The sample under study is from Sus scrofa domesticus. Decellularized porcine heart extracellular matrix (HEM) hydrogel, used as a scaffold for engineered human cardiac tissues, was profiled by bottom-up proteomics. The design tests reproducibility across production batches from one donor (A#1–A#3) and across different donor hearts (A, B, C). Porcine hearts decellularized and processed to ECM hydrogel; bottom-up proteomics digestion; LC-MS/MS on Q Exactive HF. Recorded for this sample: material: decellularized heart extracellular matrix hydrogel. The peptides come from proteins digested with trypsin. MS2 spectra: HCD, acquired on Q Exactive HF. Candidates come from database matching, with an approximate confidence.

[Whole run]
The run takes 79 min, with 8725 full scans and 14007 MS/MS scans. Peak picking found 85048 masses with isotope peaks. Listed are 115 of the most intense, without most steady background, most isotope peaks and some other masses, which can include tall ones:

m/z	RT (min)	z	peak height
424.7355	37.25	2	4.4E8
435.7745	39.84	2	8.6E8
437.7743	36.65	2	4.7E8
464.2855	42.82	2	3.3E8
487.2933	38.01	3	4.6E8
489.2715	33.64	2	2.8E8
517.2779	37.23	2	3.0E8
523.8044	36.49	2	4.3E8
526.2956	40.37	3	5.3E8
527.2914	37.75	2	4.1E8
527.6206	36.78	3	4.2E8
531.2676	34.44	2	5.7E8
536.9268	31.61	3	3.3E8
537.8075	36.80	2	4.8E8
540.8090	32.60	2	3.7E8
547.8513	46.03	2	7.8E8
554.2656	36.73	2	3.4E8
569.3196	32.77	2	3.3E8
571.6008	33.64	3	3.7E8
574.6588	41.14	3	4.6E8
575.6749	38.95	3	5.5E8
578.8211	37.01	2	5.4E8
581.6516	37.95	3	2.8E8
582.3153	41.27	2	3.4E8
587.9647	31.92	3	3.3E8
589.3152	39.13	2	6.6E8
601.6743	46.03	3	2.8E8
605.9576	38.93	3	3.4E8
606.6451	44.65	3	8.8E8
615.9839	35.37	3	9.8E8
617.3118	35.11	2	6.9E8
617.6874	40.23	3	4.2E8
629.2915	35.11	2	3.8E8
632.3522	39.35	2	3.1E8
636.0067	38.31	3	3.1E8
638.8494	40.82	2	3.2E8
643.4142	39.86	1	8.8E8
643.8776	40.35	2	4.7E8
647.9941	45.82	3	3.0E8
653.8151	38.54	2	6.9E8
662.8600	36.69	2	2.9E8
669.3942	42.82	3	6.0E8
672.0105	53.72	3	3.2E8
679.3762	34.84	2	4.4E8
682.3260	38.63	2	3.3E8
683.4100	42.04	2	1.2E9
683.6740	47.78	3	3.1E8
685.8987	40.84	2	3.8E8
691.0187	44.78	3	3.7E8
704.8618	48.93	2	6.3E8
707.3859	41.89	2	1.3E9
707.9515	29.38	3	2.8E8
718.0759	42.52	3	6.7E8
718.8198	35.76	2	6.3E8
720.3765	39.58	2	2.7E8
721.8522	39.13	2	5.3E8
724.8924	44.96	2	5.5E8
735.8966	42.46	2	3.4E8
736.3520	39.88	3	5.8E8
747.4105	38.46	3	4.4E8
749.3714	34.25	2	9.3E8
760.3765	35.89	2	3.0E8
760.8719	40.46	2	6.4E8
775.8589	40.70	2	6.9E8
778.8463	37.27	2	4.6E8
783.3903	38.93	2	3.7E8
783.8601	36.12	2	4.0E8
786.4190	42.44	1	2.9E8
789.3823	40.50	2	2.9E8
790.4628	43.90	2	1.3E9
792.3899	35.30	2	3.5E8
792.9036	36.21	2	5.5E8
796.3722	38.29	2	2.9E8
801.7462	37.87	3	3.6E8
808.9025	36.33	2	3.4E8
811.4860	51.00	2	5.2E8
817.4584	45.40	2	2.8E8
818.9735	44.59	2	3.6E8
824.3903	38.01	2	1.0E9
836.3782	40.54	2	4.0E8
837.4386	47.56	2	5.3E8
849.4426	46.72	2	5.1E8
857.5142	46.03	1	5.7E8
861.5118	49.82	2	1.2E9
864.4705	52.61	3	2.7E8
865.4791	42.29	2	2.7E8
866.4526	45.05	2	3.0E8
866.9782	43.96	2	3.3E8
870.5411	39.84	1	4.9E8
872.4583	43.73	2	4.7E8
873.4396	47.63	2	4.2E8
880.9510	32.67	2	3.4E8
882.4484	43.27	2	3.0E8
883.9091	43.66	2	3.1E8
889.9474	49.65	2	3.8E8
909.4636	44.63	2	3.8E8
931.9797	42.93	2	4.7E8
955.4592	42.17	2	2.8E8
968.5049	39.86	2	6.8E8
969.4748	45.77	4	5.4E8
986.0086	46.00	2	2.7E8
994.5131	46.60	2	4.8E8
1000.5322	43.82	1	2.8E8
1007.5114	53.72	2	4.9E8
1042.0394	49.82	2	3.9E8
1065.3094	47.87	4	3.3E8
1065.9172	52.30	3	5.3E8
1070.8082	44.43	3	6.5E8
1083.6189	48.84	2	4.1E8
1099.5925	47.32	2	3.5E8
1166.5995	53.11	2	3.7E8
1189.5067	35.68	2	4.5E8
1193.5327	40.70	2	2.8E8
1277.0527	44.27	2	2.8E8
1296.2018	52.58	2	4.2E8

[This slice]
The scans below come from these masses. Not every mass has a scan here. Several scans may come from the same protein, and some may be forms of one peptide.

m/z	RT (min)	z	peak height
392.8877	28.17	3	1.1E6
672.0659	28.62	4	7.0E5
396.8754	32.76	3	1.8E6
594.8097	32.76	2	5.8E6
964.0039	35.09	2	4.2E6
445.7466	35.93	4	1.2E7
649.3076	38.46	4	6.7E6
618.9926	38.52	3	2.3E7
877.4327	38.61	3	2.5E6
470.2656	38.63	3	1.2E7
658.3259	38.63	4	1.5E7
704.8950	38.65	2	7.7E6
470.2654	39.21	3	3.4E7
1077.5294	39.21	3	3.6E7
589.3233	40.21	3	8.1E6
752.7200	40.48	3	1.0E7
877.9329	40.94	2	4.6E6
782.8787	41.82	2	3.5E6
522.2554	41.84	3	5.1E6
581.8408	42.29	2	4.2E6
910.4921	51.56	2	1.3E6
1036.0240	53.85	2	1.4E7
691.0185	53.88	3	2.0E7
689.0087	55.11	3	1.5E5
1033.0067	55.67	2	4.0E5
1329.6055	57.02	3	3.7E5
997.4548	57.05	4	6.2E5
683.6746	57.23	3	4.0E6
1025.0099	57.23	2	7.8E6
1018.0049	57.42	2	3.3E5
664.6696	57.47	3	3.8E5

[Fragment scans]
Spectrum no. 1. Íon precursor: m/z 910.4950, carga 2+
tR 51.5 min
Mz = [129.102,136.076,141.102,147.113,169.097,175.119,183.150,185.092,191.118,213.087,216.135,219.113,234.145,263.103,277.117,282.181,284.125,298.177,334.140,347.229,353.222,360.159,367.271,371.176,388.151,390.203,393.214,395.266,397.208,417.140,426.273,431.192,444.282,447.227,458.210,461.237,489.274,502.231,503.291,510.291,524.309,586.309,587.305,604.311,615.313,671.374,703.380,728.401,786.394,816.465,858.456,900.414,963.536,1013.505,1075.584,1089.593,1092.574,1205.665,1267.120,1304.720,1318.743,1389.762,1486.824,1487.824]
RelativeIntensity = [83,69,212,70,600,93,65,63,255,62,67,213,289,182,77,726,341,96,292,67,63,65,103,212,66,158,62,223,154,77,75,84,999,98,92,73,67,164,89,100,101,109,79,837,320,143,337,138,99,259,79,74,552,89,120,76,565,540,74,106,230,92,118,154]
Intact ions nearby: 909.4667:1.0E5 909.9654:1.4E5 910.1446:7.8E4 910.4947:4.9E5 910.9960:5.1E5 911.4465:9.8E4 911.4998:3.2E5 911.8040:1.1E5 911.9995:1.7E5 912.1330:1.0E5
Annotation: 147.113 (y(1)) | 234.145 (y(2)) | 347.229 (y(3)) | 444.282 (y(4)) | 604.311 (y(5)) | 703.380 (y(6)) | 816.465 (y(7)) | 963.536 (y(8)) | 1092.574 (y(9)) | 1205.665 (y(10)) | 1318.743 (y(11)) | 1486.824 (y(13)) | 219.113 (b(2)) | 334.140 (b(3)) | 431.192 (b(4)) | 502.231 (b(5)) | 615.313 (b(6)) | 728.401 (b(7)) | 129.102 (y(1)-H2O) | 216.135 (y(2)-H2O) | 426.273 (y(4)-H2O) | 586.309 (y(5)-H2O) | 191.118 (a(2)) | 141.102 (internal PA-CO) | 169.097 (internal PA) | 185.092 (internal DP-CO) | 213.087 (internal DP) | 263.103 (internal FD) | 277.117 (internal EF) | 282.181 (internal PAL) | 284.125 (internal DPA) | 298.177 (internal PLS) | 371.176 (internal C(cam)PL) | 390.203 (internal LEF) | 395.266 (internal PALL) | 397.208 (internal DPAL) | 458.210 (internal C(cam)PLS) | 489.274 (internal EFLV) | 524.309 (internal PALLE) | 671.374 (internal PALLEF) | 1487.824 (y(13) iso1)
Ranking:
  AFDPALLEFLVC(cam)PLSK [90%]
Source protein: Protein preY, mitochondrial (A0A480U358)

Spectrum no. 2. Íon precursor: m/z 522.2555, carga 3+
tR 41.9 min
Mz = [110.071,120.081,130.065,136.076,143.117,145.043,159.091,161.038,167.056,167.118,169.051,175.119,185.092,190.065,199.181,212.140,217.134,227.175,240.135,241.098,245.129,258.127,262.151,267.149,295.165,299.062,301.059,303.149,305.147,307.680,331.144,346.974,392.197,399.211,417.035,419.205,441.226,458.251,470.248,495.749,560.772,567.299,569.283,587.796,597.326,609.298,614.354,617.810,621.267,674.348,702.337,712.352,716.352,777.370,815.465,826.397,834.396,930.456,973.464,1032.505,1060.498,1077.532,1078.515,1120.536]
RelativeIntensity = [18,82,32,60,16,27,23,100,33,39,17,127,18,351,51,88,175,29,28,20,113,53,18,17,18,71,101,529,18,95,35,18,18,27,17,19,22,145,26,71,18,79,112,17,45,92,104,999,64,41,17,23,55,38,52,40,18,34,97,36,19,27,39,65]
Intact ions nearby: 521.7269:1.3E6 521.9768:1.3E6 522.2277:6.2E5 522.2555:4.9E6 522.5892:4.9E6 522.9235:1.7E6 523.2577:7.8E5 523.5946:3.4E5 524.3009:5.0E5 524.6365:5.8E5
Annotation: 175.119 (y(1)) | 712.352 (y(6)) | 392.197 (y(7)^2+) | 470.248 (y(8)^2+) | 617.810 (y(11)^2+) | 674.348 (y(12)^2+) | 331.144 (b(3)) | 609.298 (y(11)-NH3^2+) | 190.065 (a(2)) | 303.149 (a(3)) | 110.071 (Imm-H)
Ranking:
  C(cam)GLTGHRAANSQHR [90%]
Source protein: Formiminotransferase N-terminal subdomain domain-containing protein (A0A8D0QCC2)

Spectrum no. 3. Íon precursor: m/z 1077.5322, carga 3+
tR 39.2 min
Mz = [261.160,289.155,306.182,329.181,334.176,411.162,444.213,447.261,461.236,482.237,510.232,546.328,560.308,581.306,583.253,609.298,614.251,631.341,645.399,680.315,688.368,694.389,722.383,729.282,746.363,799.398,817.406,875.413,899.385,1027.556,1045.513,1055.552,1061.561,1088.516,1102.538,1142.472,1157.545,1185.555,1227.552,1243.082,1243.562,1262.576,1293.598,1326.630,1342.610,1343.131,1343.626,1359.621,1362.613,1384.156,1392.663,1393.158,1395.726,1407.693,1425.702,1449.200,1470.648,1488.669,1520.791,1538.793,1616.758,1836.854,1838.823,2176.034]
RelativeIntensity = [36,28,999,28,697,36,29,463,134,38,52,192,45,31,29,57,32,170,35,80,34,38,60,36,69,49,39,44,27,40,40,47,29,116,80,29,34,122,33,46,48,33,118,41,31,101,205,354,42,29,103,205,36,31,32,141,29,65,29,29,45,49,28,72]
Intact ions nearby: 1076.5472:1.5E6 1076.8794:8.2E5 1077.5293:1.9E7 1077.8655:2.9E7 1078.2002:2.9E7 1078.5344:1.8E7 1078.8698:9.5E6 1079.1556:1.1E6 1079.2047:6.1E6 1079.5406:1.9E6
Annotation: 461.236 (y(4)) | 560.308 (y(5)) | 631.341 (y(6)) | 746.363 (y(7)) | 875.413 (y(8)) | 1045.513 (y(10)) | 1102.538 (y(11)) | 1262.576 (y(12)) | 1359.621 (y(13)) | 680.315 (y(13)^2+) | 1488.669 (y(14)) | 1616.758 (y(15)) | 1836.854 (y(17)) | 2176.034 (y(20)) | 1088.516 (y(20)^2+) | 1185.555 (y(22)^2+) | 1293.598 (y(24)^2+) | 1343.131 (y(25)^2+) | 1392.663 (y(26)^2+) | 1449.200 (y(27)^2+) | 334.176 (b(2)) | 447.261 (b(3)) | 546.328 (b(4)) | 645.399 (b(5)) | 1055.552 (b(9)) | 329.181 (y(3)-H2O) | 444.213 (y(4)-NH3) | 1470.648 (y(14)-H2O) | 1384.156 (y(26)-NH3^2+) | 306.182 (a(2)) | 1027.556 (a(9)) | 411.162 (internal TDGH) | 688.368 (internal PLEGYK) | 1343.626 (y(25)^2+ iso1) | 1393.158 (y(26)^2+ iso1)
Ranking:
  (cam)-YLIVVTDGHPLEGYKEPC(cam)GGLEDAVNEAK [70%]
Source protein: Collagen alpha-1(VI) chain (A0A480QX91), if the peptide is right

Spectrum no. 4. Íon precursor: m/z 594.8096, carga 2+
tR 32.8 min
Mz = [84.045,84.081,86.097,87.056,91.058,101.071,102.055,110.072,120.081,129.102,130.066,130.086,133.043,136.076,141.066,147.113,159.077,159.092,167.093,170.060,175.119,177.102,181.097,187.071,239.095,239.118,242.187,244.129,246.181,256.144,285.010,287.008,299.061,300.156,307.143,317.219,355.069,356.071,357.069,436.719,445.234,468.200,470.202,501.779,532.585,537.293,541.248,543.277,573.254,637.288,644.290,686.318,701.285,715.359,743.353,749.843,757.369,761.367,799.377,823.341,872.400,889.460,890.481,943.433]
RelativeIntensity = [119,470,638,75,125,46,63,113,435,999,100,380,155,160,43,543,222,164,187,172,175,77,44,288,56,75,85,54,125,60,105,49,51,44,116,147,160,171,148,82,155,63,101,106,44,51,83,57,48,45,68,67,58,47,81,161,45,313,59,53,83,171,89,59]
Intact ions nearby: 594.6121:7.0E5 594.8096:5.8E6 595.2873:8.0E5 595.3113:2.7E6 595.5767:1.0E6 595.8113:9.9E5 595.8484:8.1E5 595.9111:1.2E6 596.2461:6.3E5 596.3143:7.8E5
Annotation: 147.113 (y(1)) | 246.181 (y(2)) | 317.219 (y(3)) | 761.367 (y(7)) | 889.460 (y(8)) | 445.234 (y(8)^2+) | 501.779 (y(9)^2+) | 537.293 (y(10)^2+) | 187.071 (b(2)) | 300.156 (b(3)) | 543.277 (b(5)) | 757.369 (b(7)) | 872.400 (b(8)) | 943.433 (b(9)) | 129.102 (y(1)-H2O) | 130.086 (y(1)-NH3) | 743.353 (y(7)-H2O) | 436.719 (y(8)-NH3^2+) | 159.077 (a(2)) | 84.081 (Imm-K-NH3) | 86.097 (Imm-L/I)
Ranking:
  DALKDS(fo)VDAVK [85%]
Source protein: Collagen alpha-1(VI) chain (A0A480QX91)

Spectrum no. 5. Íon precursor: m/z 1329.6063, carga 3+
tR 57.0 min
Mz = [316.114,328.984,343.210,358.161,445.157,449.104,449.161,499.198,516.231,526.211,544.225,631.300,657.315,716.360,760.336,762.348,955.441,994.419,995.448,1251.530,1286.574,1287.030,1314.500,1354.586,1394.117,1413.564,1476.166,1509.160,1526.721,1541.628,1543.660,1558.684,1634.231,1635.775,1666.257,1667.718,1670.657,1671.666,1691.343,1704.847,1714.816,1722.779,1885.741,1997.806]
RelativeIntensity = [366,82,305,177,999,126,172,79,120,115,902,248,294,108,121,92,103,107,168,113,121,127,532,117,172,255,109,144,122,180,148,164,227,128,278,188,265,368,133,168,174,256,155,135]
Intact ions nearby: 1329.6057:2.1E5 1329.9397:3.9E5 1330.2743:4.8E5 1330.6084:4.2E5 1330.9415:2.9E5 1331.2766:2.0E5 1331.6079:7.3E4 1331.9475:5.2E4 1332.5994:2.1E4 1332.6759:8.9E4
Annotation: 343.210 (y(3)) | 631.300 (y(5)) | 760.336 (y(6)) | 1314.500 (y(10)) | 1413.564 (y(11)) | 1541.628 (y(12)) | 1670.657 (y(13)) | 1997.806 (y(16)) | 1286.574 (y(21)^2+) | 316.114 (b(3)) | 445.157 (b(4)) | 544.225 (b(5)) | 657.315 (b(6)) | 526.211 (b(5)-H2O) | 955.441 (b(9)-H2O) | 516.231 (a(5)) | 358.161 (internal EEV) | 1671.666 (y(13) iso1)
Ranking:
  DAEEVISQTIDTIADM(ox)IKNNVEQVC(cam)C(cam)SFEC(cam)QPAR [90%]
Source protein: a variant or close relative of Collagen alpha-1(VI) chain (A0A480QX91)

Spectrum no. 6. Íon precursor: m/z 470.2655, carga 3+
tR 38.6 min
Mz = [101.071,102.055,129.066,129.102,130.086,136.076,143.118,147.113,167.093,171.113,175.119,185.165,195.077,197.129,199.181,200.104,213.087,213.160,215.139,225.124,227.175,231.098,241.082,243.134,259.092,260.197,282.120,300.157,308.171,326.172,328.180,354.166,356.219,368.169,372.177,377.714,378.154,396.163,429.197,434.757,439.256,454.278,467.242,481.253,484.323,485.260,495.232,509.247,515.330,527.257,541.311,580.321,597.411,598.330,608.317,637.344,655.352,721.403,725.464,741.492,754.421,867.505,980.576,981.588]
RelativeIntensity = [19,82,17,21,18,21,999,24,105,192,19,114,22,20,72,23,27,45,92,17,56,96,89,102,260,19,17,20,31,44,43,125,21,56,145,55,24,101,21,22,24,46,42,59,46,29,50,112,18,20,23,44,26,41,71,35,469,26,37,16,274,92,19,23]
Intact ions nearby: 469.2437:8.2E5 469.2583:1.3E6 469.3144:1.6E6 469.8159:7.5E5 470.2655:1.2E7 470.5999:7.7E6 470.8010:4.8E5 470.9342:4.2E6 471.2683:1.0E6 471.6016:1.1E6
Annotation: 147.113 (y(1)) | 260.197 (y(2)) | 454.278 (y(3)) | 541.311 (y(4)) | 598.330 (y(5)) | 655.352 (y(6)) | 328.180 (y(6)^2+) | 377.714 (y(7)^2+) | 867.505 (y(8)) | 171.113 (b(2)) | 300.157 (b(3)) | 429.197 (b(4)) | 129.102 (y(1)-H2O) | 130.086 (y(1)-NH3) | 580.321 (y(5)-H2O) | 143.118 (a(2)) | 185.165 (internal LV-CO) | 199.181 (internal LL-CO) | 213.160 (internal LV) | 215.139 (internal LE-CO) | 225.124 (internal LE-H2O) | 227.175 (internal LL) | 231.098 (internal EE-CO) | 241.082 (internal EE-H2O) | 243.134 (internal LE) | 259.092 (internal EE) | 282.120 (internal SH(cam)) | 308.171 (internal H(cam)L) | 354.166 (internal LEE-H2O) | 356.219 (internal ELL) | 372.177 (internal LEE) | 396.163 (internal GGSH(cam)) | 485.260 (internal LEEL) | 102.055 (Imm-E)
Ranking:
  GLEELLVGGSH(cam)LK [90%]
Source protein: Collagen alpha-1(VI) chain (A0A480QX91)

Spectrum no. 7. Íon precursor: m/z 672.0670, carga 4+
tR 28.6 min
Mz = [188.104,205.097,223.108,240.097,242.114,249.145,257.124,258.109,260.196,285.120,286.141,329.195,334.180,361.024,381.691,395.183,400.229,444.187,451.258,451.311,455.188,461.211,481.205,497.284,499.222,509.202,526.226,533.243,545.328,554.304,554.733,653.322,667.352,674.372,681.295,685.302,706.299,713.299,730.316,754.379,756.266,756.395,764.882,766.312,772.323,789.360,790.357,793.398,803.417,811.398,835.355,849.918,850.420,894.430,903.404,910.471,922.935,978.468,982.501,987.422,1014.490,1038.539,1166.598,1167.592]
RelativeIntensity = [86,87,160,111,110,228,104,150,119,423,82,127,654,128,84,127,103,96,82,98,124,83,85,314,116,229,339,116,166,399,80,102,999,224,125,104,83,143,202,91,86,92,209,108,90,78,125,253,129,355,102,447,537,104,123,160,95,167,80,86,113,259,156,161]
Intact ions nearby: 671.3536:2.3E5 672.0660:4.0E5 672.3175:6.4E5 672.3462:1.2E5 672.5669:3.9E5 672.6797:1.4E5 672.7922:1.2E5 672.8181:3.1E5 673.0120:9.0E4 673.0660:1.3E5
Annotation: 329.195 (y(3)) | 400.229 (y(4)) | 497.284 (y(5)) | 249.145 (y(5)^2+) | 554.304 (y(6)) | 667.352 (y(7)) | 334.180 (y(7)^2+) | 754.379 (y(8)) | 811.398 (y(9)) | 910.471 (y(10)) | 1038.539 (y(12)) | 1166.598 (y(13)) | 764.882 (y(17)^2+) | 793.398 (y(18)^2+) | 849.918 (y(19)^2+) | 978.468 (y(22)^2+) | 205.097 (b(2)) | 730.316 (b(8)) | 987.422 (b(11)) | 240.097 (internal P(ox)GS-H2O) | 242.114 (internal P(ox)GA) | 257.124 (internal QGA) | 258.109 (internal P(ox)GS) | 285.120 (internal P(ox)GN) | 455.188 (internal P(ox)GNP(ox)G) | 526.226 (internal P(ox)GNP(ox)GA) | 533.243 (internal P(ox)GPAGH) | 850.420 (y(19)^2+ iso1) | 1167.592 (y(13) iso1)
Ranking:
  GFP(ox)GNP(ox)GAP(ox)GSP(ox)GPAGHQGAVGSP(ox)GPAGPR [70%]
Source protein: Collagen type III alpha 1 chain (COL3A1, A0A8D2BLC3), if the peptide is right

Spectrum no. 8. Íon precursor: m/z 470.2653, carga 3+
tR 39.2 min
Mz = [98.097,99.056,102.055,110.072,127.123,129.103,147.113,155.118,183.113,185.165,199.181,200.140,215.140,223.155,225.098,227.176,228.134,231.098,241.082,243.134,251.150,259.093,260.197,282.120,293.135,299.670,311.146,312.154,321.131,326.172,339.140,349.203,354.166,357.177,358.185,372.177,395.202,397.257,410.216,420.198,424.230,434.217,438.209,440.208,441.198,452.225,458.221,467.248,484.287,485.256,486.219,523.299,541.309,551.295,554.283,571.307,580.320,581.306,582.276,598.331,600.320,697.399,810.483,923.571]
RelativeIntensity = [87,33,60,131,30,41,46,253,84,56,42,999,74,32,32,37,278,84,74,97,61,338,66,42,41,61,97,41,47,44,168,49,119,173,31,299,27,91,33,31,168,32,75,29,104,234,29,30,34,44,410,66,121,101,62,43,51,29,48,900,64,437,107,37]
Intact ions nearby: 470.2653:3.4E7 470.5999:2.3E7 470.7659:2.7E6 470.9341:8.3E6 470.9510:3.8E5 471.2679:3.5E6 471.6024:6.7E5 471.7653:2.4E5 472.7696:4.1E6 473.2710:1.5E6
Annotation: 147.113 (y(1)) | 260.197 (y(2)) | 397.257 (y(3)) | 484.287 (y(4)) | 541.309 (y(5)) | 598.331 (y(6)) | 299.670 (y(6)^2+) | 697.399 (y(7)) | 349.203 (y(7)^2+) | 810.483 (y(8)) | 923.571 (y(9)) | 228.134 (b(2)) | 357.177 (b(3)) | 486.219 (b(4)) | 129.103 (y(1)-H2O) | 523.299 (y(5)-H2O) | 580.320 (y(6)-H2O) | 581.306 (y(6)-NH3) | 200.140 (a(2)) | 458.221 (a(4)) | 199.181 (internal LL-CO) | 215.140 (internal LE-CO) | 223.155 (internal HL-CO) | 225.098 (internal SH) | 227.176 (internal LL) | 231.098 (internal EE-CO) | 241.082 (internal EE-H2O) | 243.134 (internal LE) | 251.150 (internal HL) | 259.093 (internal EE) | 282.120 (internal GSH) | 339.140 (internal GGSH) | 354.166 (internal LEE-H2O) | 372.177 (internal LEE) | 395.202 (internal GSHL) | 102.055 (Imm-E) | 110.072 (Imm-H)
Ranking:
  (cam)-GLEELLVGGSHLK [75%]
Source protein: Collagen alpha-1(VI) chain (A0A480QX91), if the peptide is right

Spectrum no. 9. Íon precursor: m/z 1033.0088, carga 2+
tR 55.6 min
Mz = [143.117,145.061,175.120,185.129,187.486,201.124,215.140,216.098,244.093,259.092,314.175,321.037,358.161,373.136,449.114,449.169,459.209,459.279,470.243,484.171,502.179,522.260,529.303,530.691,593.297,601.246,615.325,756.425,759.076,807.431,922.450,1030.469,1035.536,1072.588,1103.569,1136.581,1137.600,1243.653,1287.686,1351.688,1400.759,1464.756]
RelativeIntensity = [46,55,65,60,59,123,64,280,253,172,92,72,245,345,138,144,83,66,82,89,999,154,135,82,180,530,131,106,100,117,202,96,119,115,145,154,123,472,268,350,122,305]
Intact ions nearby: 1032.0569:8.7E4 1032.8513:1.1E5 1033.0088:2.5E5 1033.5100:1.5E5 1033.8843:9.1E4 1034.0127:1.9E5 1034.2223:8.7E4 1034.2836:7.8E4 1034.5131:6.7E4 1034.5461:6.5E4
Annotation: 522.260 (y(4)) | 593.297 (y(5)) | 807.431 (y(7)) | 922.450 (y(8)) | 1035.536 (y(9)) | 1136.581 (y(10)) | 1351.688 (y(12)) | 1464.756 (y(13)) | 244.093 (b(2)) | 373.136 (b(3)) | 502.179 (b(4)) | 601.246 (b(5)) | 1030.469 (b(9)) | 1072.588 (y(10)-CH4SO) | 1287.686 (y(12)-CH4SO) | 1400.759 (y(13)-CH4SO) | 484.171 (b(4)-H2O) | 145.061 (a(1)) | 216.098 (a(2)) | 185.129 (internal IA) | 201.124 (internal IS) | 215.140 (internal TI) | 259.092 (internal EE) | 358.161 (internal EEV)
Ranking:
  (cam)-DAEEVISQTIDTIADM(ox)IK [75%]
Source protein: a variant or close relative of Collagen alpha-1(VI) chain (A0A480QX91), if the peptide is right

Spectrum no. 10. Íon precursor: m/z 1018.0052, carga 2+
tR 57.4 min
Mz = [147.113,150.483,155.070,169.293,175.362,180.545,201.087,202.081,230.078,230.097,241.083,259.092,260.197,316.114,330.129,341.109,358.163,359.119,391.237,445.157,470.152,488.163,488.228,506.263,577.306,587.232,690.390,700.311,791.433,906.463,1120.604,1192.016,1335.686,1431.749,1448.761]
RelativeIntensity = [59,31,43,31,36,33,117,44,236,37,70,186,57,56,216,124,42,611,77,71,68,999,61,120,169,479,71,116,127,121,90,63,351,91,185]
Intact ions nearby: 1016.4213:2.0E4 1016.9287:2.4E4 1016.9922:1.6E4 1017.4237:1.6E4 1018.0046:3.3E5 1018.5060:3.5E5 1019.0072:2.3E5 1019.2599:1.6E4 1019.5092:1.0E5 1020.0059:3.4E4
Annotation: 147.113 (y(1)) | 260.197 (y(2)) | 391.237 (y(3)) | 506.263 (y(4)) | 577.306 (y(5)) | 690.390 (y(6)) | 791.433 (y(7)) | 906.463 (y(8)) | 1120.604 (y(10)) | 1335.686 (y(12)) | 1448.761 (y(13)) | 230.078 (b(2)) | 359.119 (b(3)) | 488.163 (b(4)) | 587.232 (b(5)) | 700.311 (b(6)) | 1431.749 (y(13)-NH3) | 341.109 (b(3)-H2O) | 470.152 (b(4)-H2O) | 202.081 (a(2)) | 201.087 (internal AE) | 241.083 (internal EE-H2O) | 259.092 (internal EE) | 330.129 (internal AEE) | 358.163 (internal EEV)
Ranking:
  (carb)-DAEEVISQTIDTIADMIK [85%]
Source protein: a variant or close relative of Collagen alpha-1(VI) chain (A0A480QX91)

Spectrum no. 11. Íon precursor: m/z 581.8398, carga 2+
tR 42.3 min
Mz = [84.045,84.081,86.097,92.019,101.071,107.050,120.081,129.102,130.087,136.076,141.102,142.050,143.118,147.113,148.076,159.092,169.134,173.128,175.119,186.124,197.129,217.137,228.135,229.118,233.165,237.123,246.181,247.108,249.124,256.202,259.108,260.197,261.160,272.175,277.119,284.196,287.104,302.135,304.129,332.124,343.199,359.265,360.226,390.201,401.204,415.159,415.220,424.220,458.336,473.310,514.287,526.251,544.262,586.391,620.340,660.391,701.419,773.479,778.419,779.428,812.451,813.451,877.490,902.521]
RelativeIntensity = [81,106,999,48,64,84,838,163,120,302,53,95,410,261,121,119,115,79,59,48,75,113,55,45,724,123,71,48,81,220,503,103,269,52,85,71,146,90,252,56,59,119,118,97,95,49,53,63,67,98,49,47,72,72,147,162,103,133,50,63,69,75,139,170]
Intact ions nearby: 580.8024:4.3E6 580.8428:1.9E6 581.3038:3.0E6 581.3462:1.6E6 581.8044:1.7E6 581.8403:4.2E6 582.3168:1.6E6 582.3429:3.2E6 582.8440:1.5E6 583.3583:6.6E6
Annotation: 147.113 (y(1)) | 260.197 (y(2)) | 359.265 (y(3)) | 458.336 (y(4)) | 660.391 (y(6)) | 773.479 (y(7)) | 902.521 (y(8)) | 261.160 (b(2)) | 390.201 (b(3)) | 129.102 (y(1)-H2O) | 130.087 (y(1)-NH3) | 233.165 (a(2)) | 249.124 (internal FE-CO) | 259.108 (internal FE-H2O) | 277.119 (internal FE) | 302.135 (internal SDV) | 401.204 (internal SDVV) | 415.220 (internal ISDV) | 84.045 (Imm-E-H2O) | 84.081 (Imm-K-NH3) | 86.097 (Imm-L/I) | 120.081 (Imm-F)
Ranking:
  LFEISDVVIK [99%]
Source protein: Phenylalanine--tRNA ligase beta subunit (FARSB, A0A8D0RCC4)

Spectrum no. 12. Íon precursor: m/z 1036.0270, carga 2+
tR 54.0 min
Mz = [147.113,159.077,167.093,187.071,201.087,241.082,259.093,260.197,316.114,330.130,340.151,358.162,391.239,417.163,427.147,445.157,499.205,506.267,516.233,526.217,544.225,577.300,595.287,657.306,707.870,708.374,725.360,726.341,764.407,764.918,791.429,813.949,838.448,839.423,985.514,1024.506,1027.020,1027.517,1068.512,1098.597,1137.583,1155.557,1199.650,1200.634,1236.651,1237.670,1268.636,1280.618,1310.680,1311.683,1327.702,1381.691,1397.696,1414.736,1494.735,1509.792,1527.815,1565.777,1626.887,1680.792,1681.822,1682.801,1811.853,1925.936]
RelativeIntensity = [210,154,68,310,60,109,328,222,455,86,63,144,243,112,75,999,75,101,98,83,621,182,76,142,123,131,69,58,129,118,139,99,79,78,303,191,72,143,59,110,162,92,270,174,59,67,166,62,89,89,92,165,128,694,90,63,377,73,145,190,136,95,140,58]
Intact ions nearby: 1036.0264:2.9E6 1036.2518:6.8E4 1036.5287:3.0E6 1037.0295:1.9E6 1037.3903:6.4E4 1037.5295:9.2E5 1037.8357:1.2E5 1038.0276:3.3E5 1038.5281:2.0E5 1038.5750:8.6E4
Annotation: 147.113 (y(1)) | 260.197 (y(2)) | 391.239 (y(3)) | 506.267 (y(4)) | 577.300 (y(5)) | 791.429 (y(7)) | 985.514 (y(8)) | 1098.597 (y(9)) | 1199.650 (y(10)) | 1327.702 (y(11)) | 1414.736 (y(12)) | 707.870 (y(12)^2+) | 1527.815 (y(13)) | 764.407 (y(13)^2+) | 1626.887 (y(14)) | 813.949 (y(14)^2+) | 187.071 (b(2)) | 316.114 (b(3)) | 445.157 (b(4)) | 544.225 (b(5)) | 657.306 (b(6)) | 1280.618 (b(11)) | 1494.735 (b(13)) | 1565.777 (b(14)) | 1680.792 (b(15)) | 1811.853 (b(16)) | 1310.680 (y(11)-NH3) | 1397.696 (y(12)-NH3) | 1509.792 (y(13)-H2O) | 427.147 (b(4)-H2O) | 526.217 (b(5)-H2O) | 726.341 (b(7)-H2O) | 1068.512 (b(10)-H2O) | 159.077 (a(2)) | 417.163 (a(4)) | 516.233 (a(5)) | 1027.020 (precursor-H2O^2+) | 1027.517 (precursor-NH3^2+) | 201.087 (internal AE) | 241.082 (internal EE-H2O) | 259.093 (internal EE) | 330.130 (internal AEE) | 340.151 (internal EEV-H2O) | 358.162 (internal EEV) | 708.374 (y(12)^2+ iso1) | 1311.683 (y(11)-NH3 iso1)
Ranking:
  DAEEVISQTIH(cam)TIADMIK [90%]
Source protein: Collagen alpha-1(VI) chain (A0A480QX91)

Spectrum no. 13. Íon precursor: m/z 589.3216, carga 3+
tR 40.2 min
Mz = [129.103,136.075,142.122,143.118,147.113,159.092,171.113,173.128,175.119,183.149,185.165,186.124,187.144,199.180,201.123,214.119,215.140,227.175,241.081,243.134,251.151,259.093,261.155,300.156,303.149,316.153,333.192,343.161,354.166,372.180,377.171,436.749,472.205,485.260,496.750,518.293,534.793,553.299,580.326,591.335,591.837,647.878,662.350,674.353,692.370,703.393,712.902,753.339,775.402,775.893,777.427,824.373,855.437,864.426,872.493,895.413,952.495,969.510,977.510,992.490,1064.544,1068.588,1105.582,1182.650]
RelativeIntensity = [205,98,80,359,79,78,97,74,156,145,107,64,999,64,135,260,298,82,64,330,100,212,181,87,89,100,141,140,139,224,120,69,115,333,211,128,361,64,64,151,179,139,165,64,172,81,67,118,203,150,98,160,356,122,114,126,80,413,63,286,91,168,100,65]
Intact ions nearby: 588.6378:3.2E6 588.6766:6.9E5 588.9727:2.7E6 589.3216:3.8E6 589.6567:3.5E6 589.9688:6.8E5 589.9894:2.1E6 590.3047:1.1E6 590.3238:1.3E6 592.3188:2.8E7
Annotation: 147.113 (y(1)) | 261.155 (y(2)) | 518.293 (y(4)) | 969.510 (y(9)) | 485.260 (y(9)^2+) | 1068.588 (y(10)) | 534.793 (y(10)^2+) | 591.335 (y(11)^2+) | 647.878 (y(12)^2+) | 214.119 (b(2)) | 343.161 (b(3)) | 472.205 (b(4)) | 129.103 (y(1)-H2O) | 703.393 (y(13)-H2O^2+) | 186.124 (a(2)) | 591.837 (y(11)^2+ iso1)
Ranking:
  (carb)-GLEELLVGGSHLKENK [80%]
Source protein: Collagen alpha-1(VI) chain (A0A480QX91), if the peptide is right

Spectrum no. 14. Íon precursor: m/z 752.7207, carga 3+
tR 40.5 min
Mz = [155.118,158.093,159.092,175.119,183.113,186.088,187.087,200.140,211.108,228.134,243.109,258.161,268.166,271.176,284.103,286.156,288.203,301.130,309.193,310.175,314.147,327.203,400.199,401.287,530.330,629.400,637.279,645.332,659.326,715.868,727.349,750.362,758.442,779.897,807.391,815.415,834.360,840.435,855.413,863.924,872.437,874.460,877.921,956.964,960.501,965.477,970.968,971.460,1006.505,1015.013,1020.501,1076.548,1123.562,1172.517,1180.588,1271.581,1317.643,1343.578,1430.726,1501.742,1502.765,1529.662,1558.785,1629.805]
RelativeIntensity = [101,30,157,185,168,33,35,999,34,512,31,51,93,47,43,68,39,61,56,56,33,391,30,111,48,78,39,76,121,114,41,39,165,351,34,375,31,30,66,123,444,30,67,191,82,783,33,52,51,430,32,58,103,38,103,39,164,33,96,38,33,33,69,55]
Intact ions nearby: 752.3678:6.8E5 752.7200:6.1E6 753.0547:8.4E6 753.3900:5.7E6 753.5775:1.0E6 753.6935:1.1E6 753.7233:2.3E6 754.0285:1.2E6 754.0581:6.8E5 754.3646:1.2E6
Annotation: 175.119 (y(1)) | 288.203 (y(2)) | 401.287 (y(3)) | 530.330 (y(4)) | 629.400 (y(5)) | 758.442 (y(6)) | 960.501 (y(8)) | 1123.562 (y(9)) | 1317.643 (y(10)) | 659.326 (y(10)^2+) | 1430.726 (y(11)) | 715.868 (y(11)^2+) | 1558.785 (y(13)) | 779.897 (y(13)^2+) | 815.415 (y(14)^2+) | 872.437 (y(15)^2+) | 965.477 (y(16)^2+) | 1015.013 (y(17)^2+) | 228.134 (b(2)) | 327.203 (b(3)) | 158.093 (y(1)-NH3) | 271.176 (y(2)-NH3) | 956.964 (y(16)-NH3^2+) | 1006.505 (y(17)-NH3^2+) | 211.108 (b(2)-NH3) | 309.193 (b(3)-H2O) | 310.175 (b(3)-NH3) | 200.140 (a(2)) | 186.088 (internal NA) | 243.109 (internal NAG) | 258.161 (internal VW-CO) | 286.156 (internal VW) | 301.130 (internal WN) | 314.147 (internal NAGA) | 400.199 (internal VWN) | 159.092 (Imm-W)
Ranking:
  NLVWNAGALH(cam)YSDEVEIIR [70%]
Source protein: Collagen alpha-1(VI) chain (A0A480QX91), if the peptide is right

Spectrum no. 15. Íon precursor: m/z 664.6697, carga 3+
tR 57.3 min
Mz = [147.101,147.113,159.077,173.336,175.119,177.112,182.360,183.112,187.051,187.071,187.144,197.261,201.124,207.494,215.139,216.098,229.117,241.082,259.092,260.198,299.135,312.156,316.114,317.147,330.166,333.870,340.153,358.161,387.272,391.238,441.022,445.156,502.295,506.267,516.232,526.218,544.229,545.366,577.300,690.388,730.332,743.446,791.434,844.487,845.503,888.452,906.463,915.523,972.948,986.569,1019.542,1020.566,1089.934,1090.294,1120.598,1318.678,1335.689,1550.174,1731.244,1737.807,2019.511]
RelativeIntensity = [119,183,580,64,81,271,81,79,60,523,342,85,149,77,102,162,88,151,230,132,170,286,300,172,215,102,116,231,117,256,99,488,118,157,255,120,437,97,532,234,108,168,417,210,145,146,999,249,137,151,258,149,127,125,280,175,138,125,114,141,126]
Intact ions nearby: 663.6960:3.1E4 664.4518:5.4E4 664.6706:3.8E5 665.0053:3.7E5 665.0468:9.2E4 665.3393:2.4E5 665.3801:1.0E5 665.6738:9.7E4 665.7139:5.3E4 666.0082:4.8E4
Against scan 10, this peptide measures about 43.01 Da lighter. Recurring here: that scan's y(3), y(4), y(5), y(6), y(7), y(8), y(10) and y(12). Shifted by that mass: scan 10's b(2) to 187.071, b(3) to 316.114, b(4) to 445.156, b(5) to 544.229.
Annotation: 147.113 (y(1)) | 260.198 (y(2)) | 391.238 (y(3)) | 506.267 (y(4)) | 577.300 (y(5)) | 690.388 (y(6)) | 791.434 (y(7)) | 906.463 (y(8)) | 1019.542 (y(9)) | 1120.598 (y(10)) | 1335.689 (y(12)) | 187.071 (b(2)) | 316.114 (b(3)) | 445.156 (b(4)) | 544.229 (b(5)) | 888.452 (y(8)-H2O) | 1318.678 (y(12)-NH3) | 526.218 (b(5)-H2O) | 159.077 (a(2)) | 516.232 (a(5)) | 183.112 (internal IS-H2O) | 187.144 (internal TI-CO) | 201.124 (internal IS) | 215.139 (internal TI) | 216.098 (internal SQ) | 229.117 (internal EV) | 241.082 (internal EE-H2O) | 259.092 (internal EE) | 299.135 (internal SQT-H2O) | 312.156 (internal TID-H2O) | 317.147 (internal SQT) | 330.166 (internal TID) | 340.153 (internal EEV-H2O) | 358.161 (internal EEV)
Ranking:
  DAEEVISQTIDTIADMIK [99%]
Source protein: a variant or close relative of Collagen alpha-1(VI) chain (A0A480QX91)

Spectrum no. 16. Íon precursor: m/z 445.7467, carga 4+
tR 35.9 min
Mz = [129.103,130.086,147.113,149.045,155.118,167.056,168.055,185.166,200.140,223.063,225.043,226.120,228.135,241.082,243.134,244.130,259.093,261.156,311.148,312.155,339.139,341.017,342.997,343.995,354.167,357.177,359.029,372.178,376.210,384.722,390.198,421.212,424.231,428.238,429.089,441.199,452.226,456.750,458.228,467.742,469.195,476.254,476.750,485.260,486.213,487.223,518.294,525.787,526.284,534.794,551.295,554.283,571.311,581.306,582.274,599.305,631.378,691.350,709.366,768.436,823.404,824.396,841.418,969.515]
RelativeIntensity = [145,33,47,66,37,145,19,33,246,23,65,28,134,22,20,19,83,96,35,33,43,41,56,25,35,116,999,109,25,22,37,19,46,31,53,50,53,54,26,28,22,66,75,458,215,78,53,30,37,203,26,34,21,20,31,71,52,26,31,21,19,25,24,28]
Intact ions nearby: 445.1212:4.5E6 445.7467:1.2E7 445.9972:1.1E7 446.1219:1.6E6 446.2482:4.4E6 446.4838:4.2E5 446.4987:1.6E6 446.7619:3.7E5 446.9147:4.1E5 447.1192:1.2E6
Against scan 6, the neutral mass is about 371.18 Da heavier. The peaks in common include that scan's y(1). Shifted by that mass: scan 6's y(2) to 631.378 (y(5) here), y(5) to 969.515 (y(9) here).
Annotation: 147.113 (y(1)) | 261.156 (y(2)) | 390.198 (y(3)) | 518.294 (y(4)) | 631.378 (y(5)) | 768.436 (y(6)) | 384.722 (y(6)^2+) | 428.238 (y(7)^2+) | 456.750 (y(8)^2+) | 969.515 (y(9)) | 485.260 (y(9)^2+) | 534.794 (y(10)^2+) | 228.135 (b(2)) | 357.177 (b(3)) | 599.305 (b(5)) | 129.103 (y(1)-H2O) | 130.086 (y(1)-NH3) | 244.130 (y(2)-NH3) | 376.210 (y(6)-NH3^2+) | 476.254 (y(9)-H2O^2+) | 476.750 (y(9)-NH3^2+) | 525.787 (y(10)-H2O^2+) | 526.284 (y(10)-NH3^2+) | 200.140 (a(2)) | 571.311 (a(5)) | 241.082 (internal EE-H2O) | 243.134 (internal LE) | 259.093 (internal EE) | 339.139 (internal GGSH) | 354.167 (internal LEE-H2O) | 372.178 (internal LEE)
Ranking:
  (cam)-GLEELLVGGSHLKENK [70%]
Source protein: Collagen alpha-1(VI) chain (A0A480QX91), if the peptide is right

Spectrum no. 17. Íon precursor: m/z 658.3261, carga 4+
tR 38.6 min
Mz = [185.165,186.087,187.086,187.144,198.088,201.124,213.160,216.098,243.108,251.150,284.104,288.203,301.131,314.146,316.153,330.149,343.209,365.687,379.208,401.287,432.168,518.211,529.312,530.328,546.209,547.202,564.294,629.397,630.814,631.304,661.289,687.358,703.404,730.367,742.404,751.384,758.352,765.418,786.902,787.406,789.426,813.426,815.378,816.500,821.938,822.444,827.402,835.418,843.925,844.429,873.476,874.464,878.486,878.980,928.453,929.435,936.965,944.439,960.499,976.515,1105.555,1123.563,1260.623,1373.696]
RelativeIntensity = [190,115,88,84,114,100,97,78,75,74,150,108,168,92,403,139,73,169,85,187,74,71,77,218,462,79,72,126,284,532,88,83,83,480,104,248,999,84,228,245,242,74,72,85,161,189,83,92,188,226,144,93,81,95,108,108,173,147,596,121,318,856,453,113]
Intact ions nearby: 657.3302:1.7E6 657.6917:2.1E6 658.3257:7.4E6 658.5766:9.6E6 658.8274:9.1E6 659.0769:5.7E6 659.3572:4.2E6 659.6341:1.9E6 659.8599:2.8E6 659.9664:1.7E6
Annotation: 288.203 (y(2)) | 401.287 (y(3)) | 530.328 (y(4)) | 629.397 (y(5)) | 873.476 (y(7)) | 960.499 (y(8)) | 1123.563 (y(9)) | 1260.623 (y(10)) | 630.814 (y(10)^2+) | 1373.696 (y(11)) | 687.358 (y(11)^2+) | 751.384 (y(13)^2+) | 786.902 (y(14)^2+) | 843.925 (y(15)^2+) | 936.965 (y(16)^2+) | 432.168 (b(3)) | 546.209 (b(4)) | 330.149 (b(5)^2+) | 944.439 (b(7)) | 1105.555 (y(9)-H2O) | 835.418 (y(15)-NH3^2+) | 928.453 (y(16)-NH3^2+) | 518.211 (a(4)) | 185.165 (internal LV-CO) | 186.087 (internal NA) | 213.160 (internal LV) | 243.108 (internal NAG) | 251.150 (internal LH) | 301.131 (internal WN) | 314.146 (internal NAGA) | 379.208 (internal GALH) | 787.406 (y(14)^2+ iso1) | 844.429 (y(15)^2+ iso1)
Ranking:
  C(cam)DRNLVWNAGALHYSDEVEIIR [99%]
Source protein: Collagen alpha-1(VI) chain (A0A480QX91)

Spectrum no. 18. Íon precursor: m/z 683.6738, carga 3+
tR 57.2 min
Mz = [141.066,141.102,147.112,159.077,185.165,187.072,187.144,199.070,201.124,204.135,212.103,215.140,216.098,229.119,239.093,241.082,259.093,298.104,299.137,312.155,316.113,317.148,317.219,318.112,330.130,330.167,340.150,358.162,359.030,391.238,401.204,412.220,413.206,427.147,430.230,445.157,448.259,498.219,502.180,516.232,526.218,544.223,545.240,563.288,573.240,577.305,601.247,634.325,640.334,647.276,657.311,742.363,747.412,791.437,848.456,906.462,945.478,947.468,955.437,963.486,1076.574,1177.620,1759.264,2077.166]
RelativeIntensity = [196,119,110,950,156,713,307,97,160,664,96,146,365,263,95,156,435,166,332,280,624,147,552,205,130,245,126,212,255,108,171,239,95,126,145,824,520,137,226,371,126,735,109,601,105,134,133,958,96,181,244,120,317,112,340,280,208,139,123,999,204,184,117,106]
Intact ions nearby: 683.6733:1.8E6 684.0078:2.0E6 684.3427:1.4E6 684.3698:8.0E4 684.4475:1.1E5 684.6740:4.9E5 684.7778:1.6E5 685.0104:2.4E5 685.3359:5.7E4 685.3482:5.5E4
Against scan 15, the neutral mass is about 57.01 Da heavier. Shared peaks include that scan's b(2), b(3), b(4) and b(5). Moved by the same mass: that scan's y(2) to 317.219, y(3) to 448.259, y(4) to 563.288, y(5) to 634.325, y(6) to 747.412.
Annotation: 204.135 (y(1)) | 317.219 (y(2)) | 448.259 (y(3)) | 563.288 (y(4)) | 634.325 (y(5)) | 747.412 (y(6)) | 848.456 (y(7)) | 963.486 (y(8)) | 1076.574 (y(9)) | 1177.620 (y(10)) | 187.072 (b(2)) | 316.113 (b(3)) | 445.157 (b(4)) | 544.223 (b(5)) | 657.311 (b(6)) | 945.478 (y(8)-H2O) | 298.104 (b(3)-H2O) | 427.147 (b(4)-H2O) | 526.218 (b(5)-H2O) | 955.437 (b(9)-H2O) | 159.077 (a(2)) | 516.232 (a(5)) | 187.144 (internal TI-CO) | 201.124 (internal IS) | 215.140 (internal TI) | 216.098 (internal SQ) | 229.119 (internal EV) | 241.082 (internal EE-H2O) | 259.093 (internal EE) | 299.137 (internal SQT-H2O) | 312.155 (internal TID-H2O) | 317.148 (internal SQT) | 318.112 (internal ADM) | 330.130 (internal AEE) | 330.167 (internal TID) | 340.150 (internal EEV-H2O) | 358.162 (internal EEV) | 401.204 (internal DTIA) | 430.230 (internal ISQT)
Ranking:
  DAEEVISQTIDTIADMIK(cam) [70%]
Source protein: a variant or close relative of Collagen alpha-1(VI) chain (A0A480QX91), if the peptide is right

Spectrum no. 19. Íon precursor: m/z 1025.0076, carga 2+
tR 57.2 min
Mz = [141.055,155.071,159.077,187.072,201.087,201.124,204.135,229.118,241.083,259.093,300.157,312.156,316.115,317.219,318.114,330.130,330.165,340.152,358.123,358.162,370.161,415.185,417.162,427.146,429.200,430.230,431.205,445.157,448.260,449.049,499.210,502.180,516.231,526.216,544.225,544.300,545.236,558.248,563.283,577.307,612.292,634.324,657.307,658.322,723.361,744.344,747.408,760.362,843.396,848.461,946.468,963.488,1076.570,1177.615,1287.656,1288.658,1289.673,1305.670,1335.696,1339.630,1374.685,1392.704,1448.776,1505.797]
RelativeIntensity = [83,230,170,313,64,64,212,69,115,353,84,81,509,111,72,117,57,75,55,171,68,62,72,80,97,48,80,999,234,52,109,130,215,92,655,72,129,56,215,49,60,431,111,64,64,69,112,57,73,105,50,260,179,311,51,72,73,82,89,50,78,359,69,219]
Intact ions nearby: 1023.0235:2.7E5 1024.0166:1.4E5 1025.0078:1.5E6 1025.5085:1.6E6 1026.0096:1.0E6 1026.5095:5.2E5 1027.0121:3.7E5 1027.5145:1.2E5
Annotation: no assignments
Ranking: none found

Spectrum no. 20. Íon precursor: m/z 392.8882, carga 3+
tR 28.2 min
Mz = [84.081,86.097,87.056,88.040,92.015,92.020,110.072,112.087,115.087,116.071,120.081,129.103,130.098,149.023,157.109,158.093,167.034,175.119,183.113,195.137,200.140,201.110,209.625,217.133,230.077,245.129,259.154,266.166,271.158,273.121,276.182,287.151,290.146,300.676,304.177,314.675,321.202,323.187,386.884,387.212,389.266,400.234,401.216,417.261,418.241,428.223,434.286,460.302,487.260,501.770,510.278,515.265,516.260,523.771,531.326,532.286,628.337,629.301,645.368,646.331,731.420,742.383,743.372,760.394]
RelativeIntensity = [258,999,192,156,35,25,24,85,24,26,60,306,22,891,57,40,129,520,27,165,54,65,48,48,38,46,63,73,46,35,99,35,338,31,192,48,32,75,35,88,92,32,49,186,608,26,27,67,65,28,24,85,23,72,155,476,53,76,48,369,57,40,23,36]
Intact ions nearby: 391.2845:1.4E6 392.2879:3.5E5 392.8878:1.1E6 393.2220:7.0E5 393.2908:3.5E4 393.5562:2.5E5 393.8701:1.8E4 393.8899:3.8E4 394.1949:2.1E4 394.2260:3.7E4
Annotation: 175.119 (y(1)) | 290.146 (y(2)) | 418.241 (y(3)) | 209.625 (y(3)^2+) | 531.326 (y(4)) | 266.166 (y(4)^2+) | 645.368 (y(5)) | 323.187 (y(5)^2+) | 760.394 (y(6)) | 304.177 (b(2)) | 417.261 (b(3)) | 532.286 (b(4)) | 646.331 (b(5)) | 501.770 (b(8)^2+) | 157.109 (y(1)-H2O) | 158.093 (y(1)-NH3) | 273.121 (y(2)-NH3) | 401.216 (y(3)-NH3) | 201.110 (y(3)-NH3^2+) | 628.337 (y(5)-NH3) | 314.675 (y(5)-NH3^2+) | 743.372 (y(6)-NH3) | 287.151 (b(2)-NH3) | 400.234 (b(3)-NH3) | 515.265 (b(4)-NH3) | 629.301 (b(5)-NH3) | 742.383 (b(6)-NH3) | 276.182 (a(2)) | 389.266 (a(3)) | 386.884 (precursor-H2O^3+) | 387.212 (precursor-NH3^3+) | 230.077 (internal DN) | 84.081 (Imm-K-NH3) | 86.097 (Imm-L/I) | 87.056 (Imm-N) | 88.040 (Imm-D) | 112.087 (Imm-R-NH3) | 120.081 (Imm-F)
Ranking:
  RFIDNLKDR [99%]
Source protein: Collagen alpha-1(VI) chain (A0A480QX91)

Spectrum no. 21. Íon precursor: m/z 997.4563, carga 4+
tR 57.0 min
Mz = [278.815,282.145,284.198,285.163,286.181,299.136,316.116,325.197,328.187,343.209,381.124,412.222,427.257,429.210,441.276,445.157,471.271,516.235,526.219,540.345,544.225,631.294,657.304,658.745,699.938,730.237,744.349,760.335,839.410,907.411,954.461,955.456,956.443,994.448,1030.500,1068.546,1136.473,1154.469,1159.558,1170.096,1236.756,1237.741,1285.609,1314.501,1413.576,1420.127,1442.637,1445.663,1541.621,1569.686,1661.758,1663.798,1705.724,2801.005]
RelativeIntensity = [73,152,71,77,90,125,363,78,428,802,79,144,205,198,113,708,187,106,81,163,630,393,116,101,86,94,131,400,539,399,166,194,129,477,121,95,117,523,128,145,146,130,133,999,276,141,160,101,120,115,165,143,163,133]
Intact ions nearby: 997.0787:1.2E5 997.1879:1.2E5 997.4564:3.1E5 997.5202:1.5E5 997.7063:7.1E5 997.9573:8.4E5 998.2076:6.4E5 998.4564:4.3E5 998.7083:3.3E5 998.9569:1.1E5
Same neutral mass as scan 5, in a different charge state and at about the same time. The peaks in common include that scan's b(5), b(6), y(3), y(5), y(6), y(10), y(11) and y(12).
Annotation: 343.209 (y(3)) | 471.271 (y(4)) | 631.294 (y(5)) | 760.335 (y(6)) | 907.411 (y(7)) | 994.448 (y(8)) | 1154.469 (y(9)) | 1314.501 (y(10)) | 1413.576 (y(11)) | 1541.621 (y(12)) | 316.116 (b(3)) | 445.157 (b(4)) | 544.225 (b(5)) | 657.304 (b(6)) | 744.349 (b(7)) | 325.197 (y(3)-H2O) | 1136.473 (y(9)-H2O) | 1442.637 (y(24)-NH3^2+) | 526.219 (b(5)-H2O) | 516.235 (a(5))
Ranking:
  DAEEVISQTIDTIADM(ox)IKNNVEQVC(cam)C(cam)SFEC(cam)QPAR [90%]
Source protein: a variant or close relative of Collagen alpha-1(VI) chain (A0A480QX91)

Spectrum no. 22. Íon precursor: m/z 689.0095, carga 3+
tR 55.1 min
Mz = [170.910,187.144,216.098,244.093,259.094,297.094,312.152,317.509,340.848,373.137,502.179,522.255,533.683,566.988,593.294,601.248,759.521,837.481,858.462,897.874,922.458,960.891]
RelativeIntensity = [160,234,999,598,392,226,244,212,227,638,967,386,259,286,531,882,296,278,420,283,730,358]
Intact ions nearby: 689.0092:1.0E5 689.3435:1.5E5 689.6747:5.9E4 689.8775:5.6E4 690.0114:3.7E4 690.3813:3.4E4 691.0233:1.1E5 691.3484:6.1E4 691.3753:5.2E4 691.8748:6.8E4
Annotation: 522.255 (y(4)) | 593.294 (y(5)) | 922.458 (y(8)) | 244.093 (b(2)) | 373.137 (b(3)) | 502.179 (b(4)) | 601.248 (b(5)) | 858.462 (y(8)-CH4SO) | 216.098 (a(2)) | 259.094 (internal EE)
Ranking:
  (cam)-DAEEVISQTIDTIADM(ox)IK [40%]
Source protein: a variant or close relative of Collagen alpha-1(VI) chain (A0A480QX91), if the peptide is right

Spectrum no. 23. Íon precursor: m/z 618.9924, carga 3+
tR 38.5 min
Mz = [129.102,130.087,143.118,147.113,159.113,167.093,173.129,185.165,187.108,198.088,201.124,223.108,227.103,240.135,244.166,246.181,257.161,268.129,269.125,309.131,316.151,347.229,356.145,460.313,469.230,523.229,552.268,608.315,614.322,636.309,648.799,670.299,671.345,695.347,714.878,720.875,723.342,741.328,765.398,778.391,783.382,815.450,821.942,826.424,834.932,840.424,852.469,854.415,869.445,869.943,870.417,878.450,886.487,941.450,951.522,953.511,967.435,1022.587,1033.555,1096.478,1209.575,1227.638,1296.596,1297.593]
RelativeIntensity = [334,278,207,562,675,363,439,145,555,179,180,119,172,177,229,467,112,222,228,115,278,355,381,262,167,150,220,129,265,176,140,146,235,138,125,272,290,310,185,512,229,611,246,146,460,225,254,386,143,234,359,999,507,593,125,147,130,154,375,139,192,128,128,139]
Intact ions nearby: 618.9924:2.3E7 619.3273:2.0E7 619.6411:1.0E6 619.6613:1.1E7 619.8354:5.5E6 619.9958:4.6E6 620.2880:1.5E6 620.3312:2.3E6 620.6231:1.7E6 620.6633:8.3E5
Annotation: no assignments
Ranking: not identified

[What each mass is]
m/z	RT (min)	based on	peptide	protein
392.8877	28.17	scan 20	RFIDNLKDR	Collagen alpha-1(VI) chain (A0A480QX91)
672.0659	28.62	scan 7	GFP(ox)GNP(ox)GAP(ox)GSP(ox)GPAGHQGAVGSP(ox)GPAGPR (uncertain)	COL3A1, if the peptide is right
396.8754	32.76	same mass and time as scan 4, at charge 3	DALKDS(fo)VDAVK	Collagen alpha-1(VI) chain (A0A480QX91)
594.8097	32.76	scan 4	DALKDS(fo)VDAVK	Collagen alpha-1(VI) chain (A0A480QX91)
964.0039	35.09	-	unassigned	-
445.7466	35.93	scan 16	(cam)-GLEELLVGGSHLKENK (uncertain)	Collagen alpha-1(VI) chain (A0A480QX91), if the peptide is right
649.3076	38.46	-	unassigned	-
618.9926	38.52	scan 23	unassigned	-
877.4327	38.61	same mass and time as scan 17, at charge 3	C(cam)DRNLVWNAGALHYSDEVEIIR	Collagen alpha-1(VI) chain (A0A480QX91)
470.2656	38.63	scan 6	GLEELLVGGSH(cam)LK	Collagen alpha-1(VI) chain (A0A480QX91)
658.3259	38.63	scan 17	C(cam)DRNLVWNAGALHYSDEVEIIR	Collagen alpha-1(VI) chain (A0A480QX91)
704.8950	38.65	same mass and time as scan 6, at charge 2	GLEELLVGGSH(cam)LK	Collagen alpha-1(VI) chain (A0A480QX91)
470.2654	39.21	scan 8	(cam)-GLEELLVGGSHLK (uncertain)	Collagen alpha-1(VI) chain (A0A480QX91), if the peptide is right
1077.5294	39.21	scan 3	(cam)-YLIVVTDGHPLEGYKEPC(cam)GGLEDAVNEAK (uncertain)	Collagen alpha-1(VI) chain (A0A480QX91), if the peptide is right
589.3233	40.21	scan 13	(carb)-GLEELLVGGSHLKENK (uncertain)	Collagen alpha-1(VI) chain (A0A480QX91), if the peptide is right
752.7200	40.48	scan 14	NLVWNAGALH(cam)YSDEVEIIR (uncertain)	Collagen alpha-1(VI) chain (A0A480QX91), if the peptide is right
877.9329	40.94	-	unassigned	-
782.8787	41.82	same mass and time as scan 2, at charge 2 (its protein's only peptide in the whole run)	C(cam)GLTGHRAANSQHR	Formiminotransferase N-terminal subdomain domain-containing protein (A0A8D0QCC2) (rests on one peptide)
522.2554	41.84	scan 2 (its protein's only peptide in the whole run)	C(cam)GLTGHRAANSQHR	Formiminotransferase N-terminal subdomain domain-containing protein (A0A8D0QCC2) (rests on one peptide)
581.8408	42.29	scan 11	LFEISDVVIK	FARSB
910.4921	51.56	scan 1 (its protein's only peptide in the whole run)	AFDPALLEFLVC(cam)PLSK	Protein preY, mitochondrial (A0A480U358) (rests on one peptide)
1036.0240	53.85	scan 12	DAEEVISQTIH(cam)TIADMIK	Collagen alpha-1(VI) chain (A0A480QX91)
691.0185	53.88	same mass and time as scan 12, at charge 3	DAEEVISQTIH(cam)TIADMIK	Collagen alpha-1(VI) chain (A0A480QX91)
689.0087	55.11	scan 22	(cam)-DAEEVISQTIDTIADM(ox)IK (only a guess)	a variant or close relative of Collagen alpha-1(VI) chain (A0A480QX91), if the peptide is right
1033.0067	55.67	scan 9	(cam)-DAEEVISQTIDTIADM(ox)IK (uncertain)	a variant or close relative of Collagen alpha-1(VI) chain (A0A480QX91), if the peptide is right
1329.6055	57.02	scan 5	DAEEVISQTIDTIADM(ox)IKNNVEQVC(cam)C(cam)SFEC(cam)QPAR	a variant or close relative of Collagen alpha-1(VI) chain (A0A480QX91)
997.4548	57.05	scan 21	DAEEVISQTIDTIADM(ox)IKNNVEQVC(cam)C(cam)SFEC(cam)QPAR	a variant or close relative of Collagen alpha-1(VI) chain (A0A480QX91)
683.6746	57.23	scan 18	DAEEVISQTIDTIADMIK(cam) (uncertain)	a variant or close relative of Collagen alpha-1(VI) chain (A0A480QX91), if the peptide is right
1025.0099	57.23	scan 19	unassigned	-
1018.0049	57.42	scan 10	(carb)-DAEEVISQTIDTIADMIK	a variant or close relative of Collagen alpha-1(VI) chain (A0A480QX91)
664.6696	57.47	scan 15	DAEEVISQTIDTIADMIK	a variant or close relative of Collagen alpha-1(VI) chain (A0A480QX91)

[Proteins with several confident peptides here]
- Scans 4, 5, 6, 10, 12, 15, 17, 20 and 21: 7 peptides of Collagen alpha-1(VI) chain (A0A480QX91) or of its close relatives. Scans 3, 8, 9, 13, 14, 16, 18 and 22 may belong here too.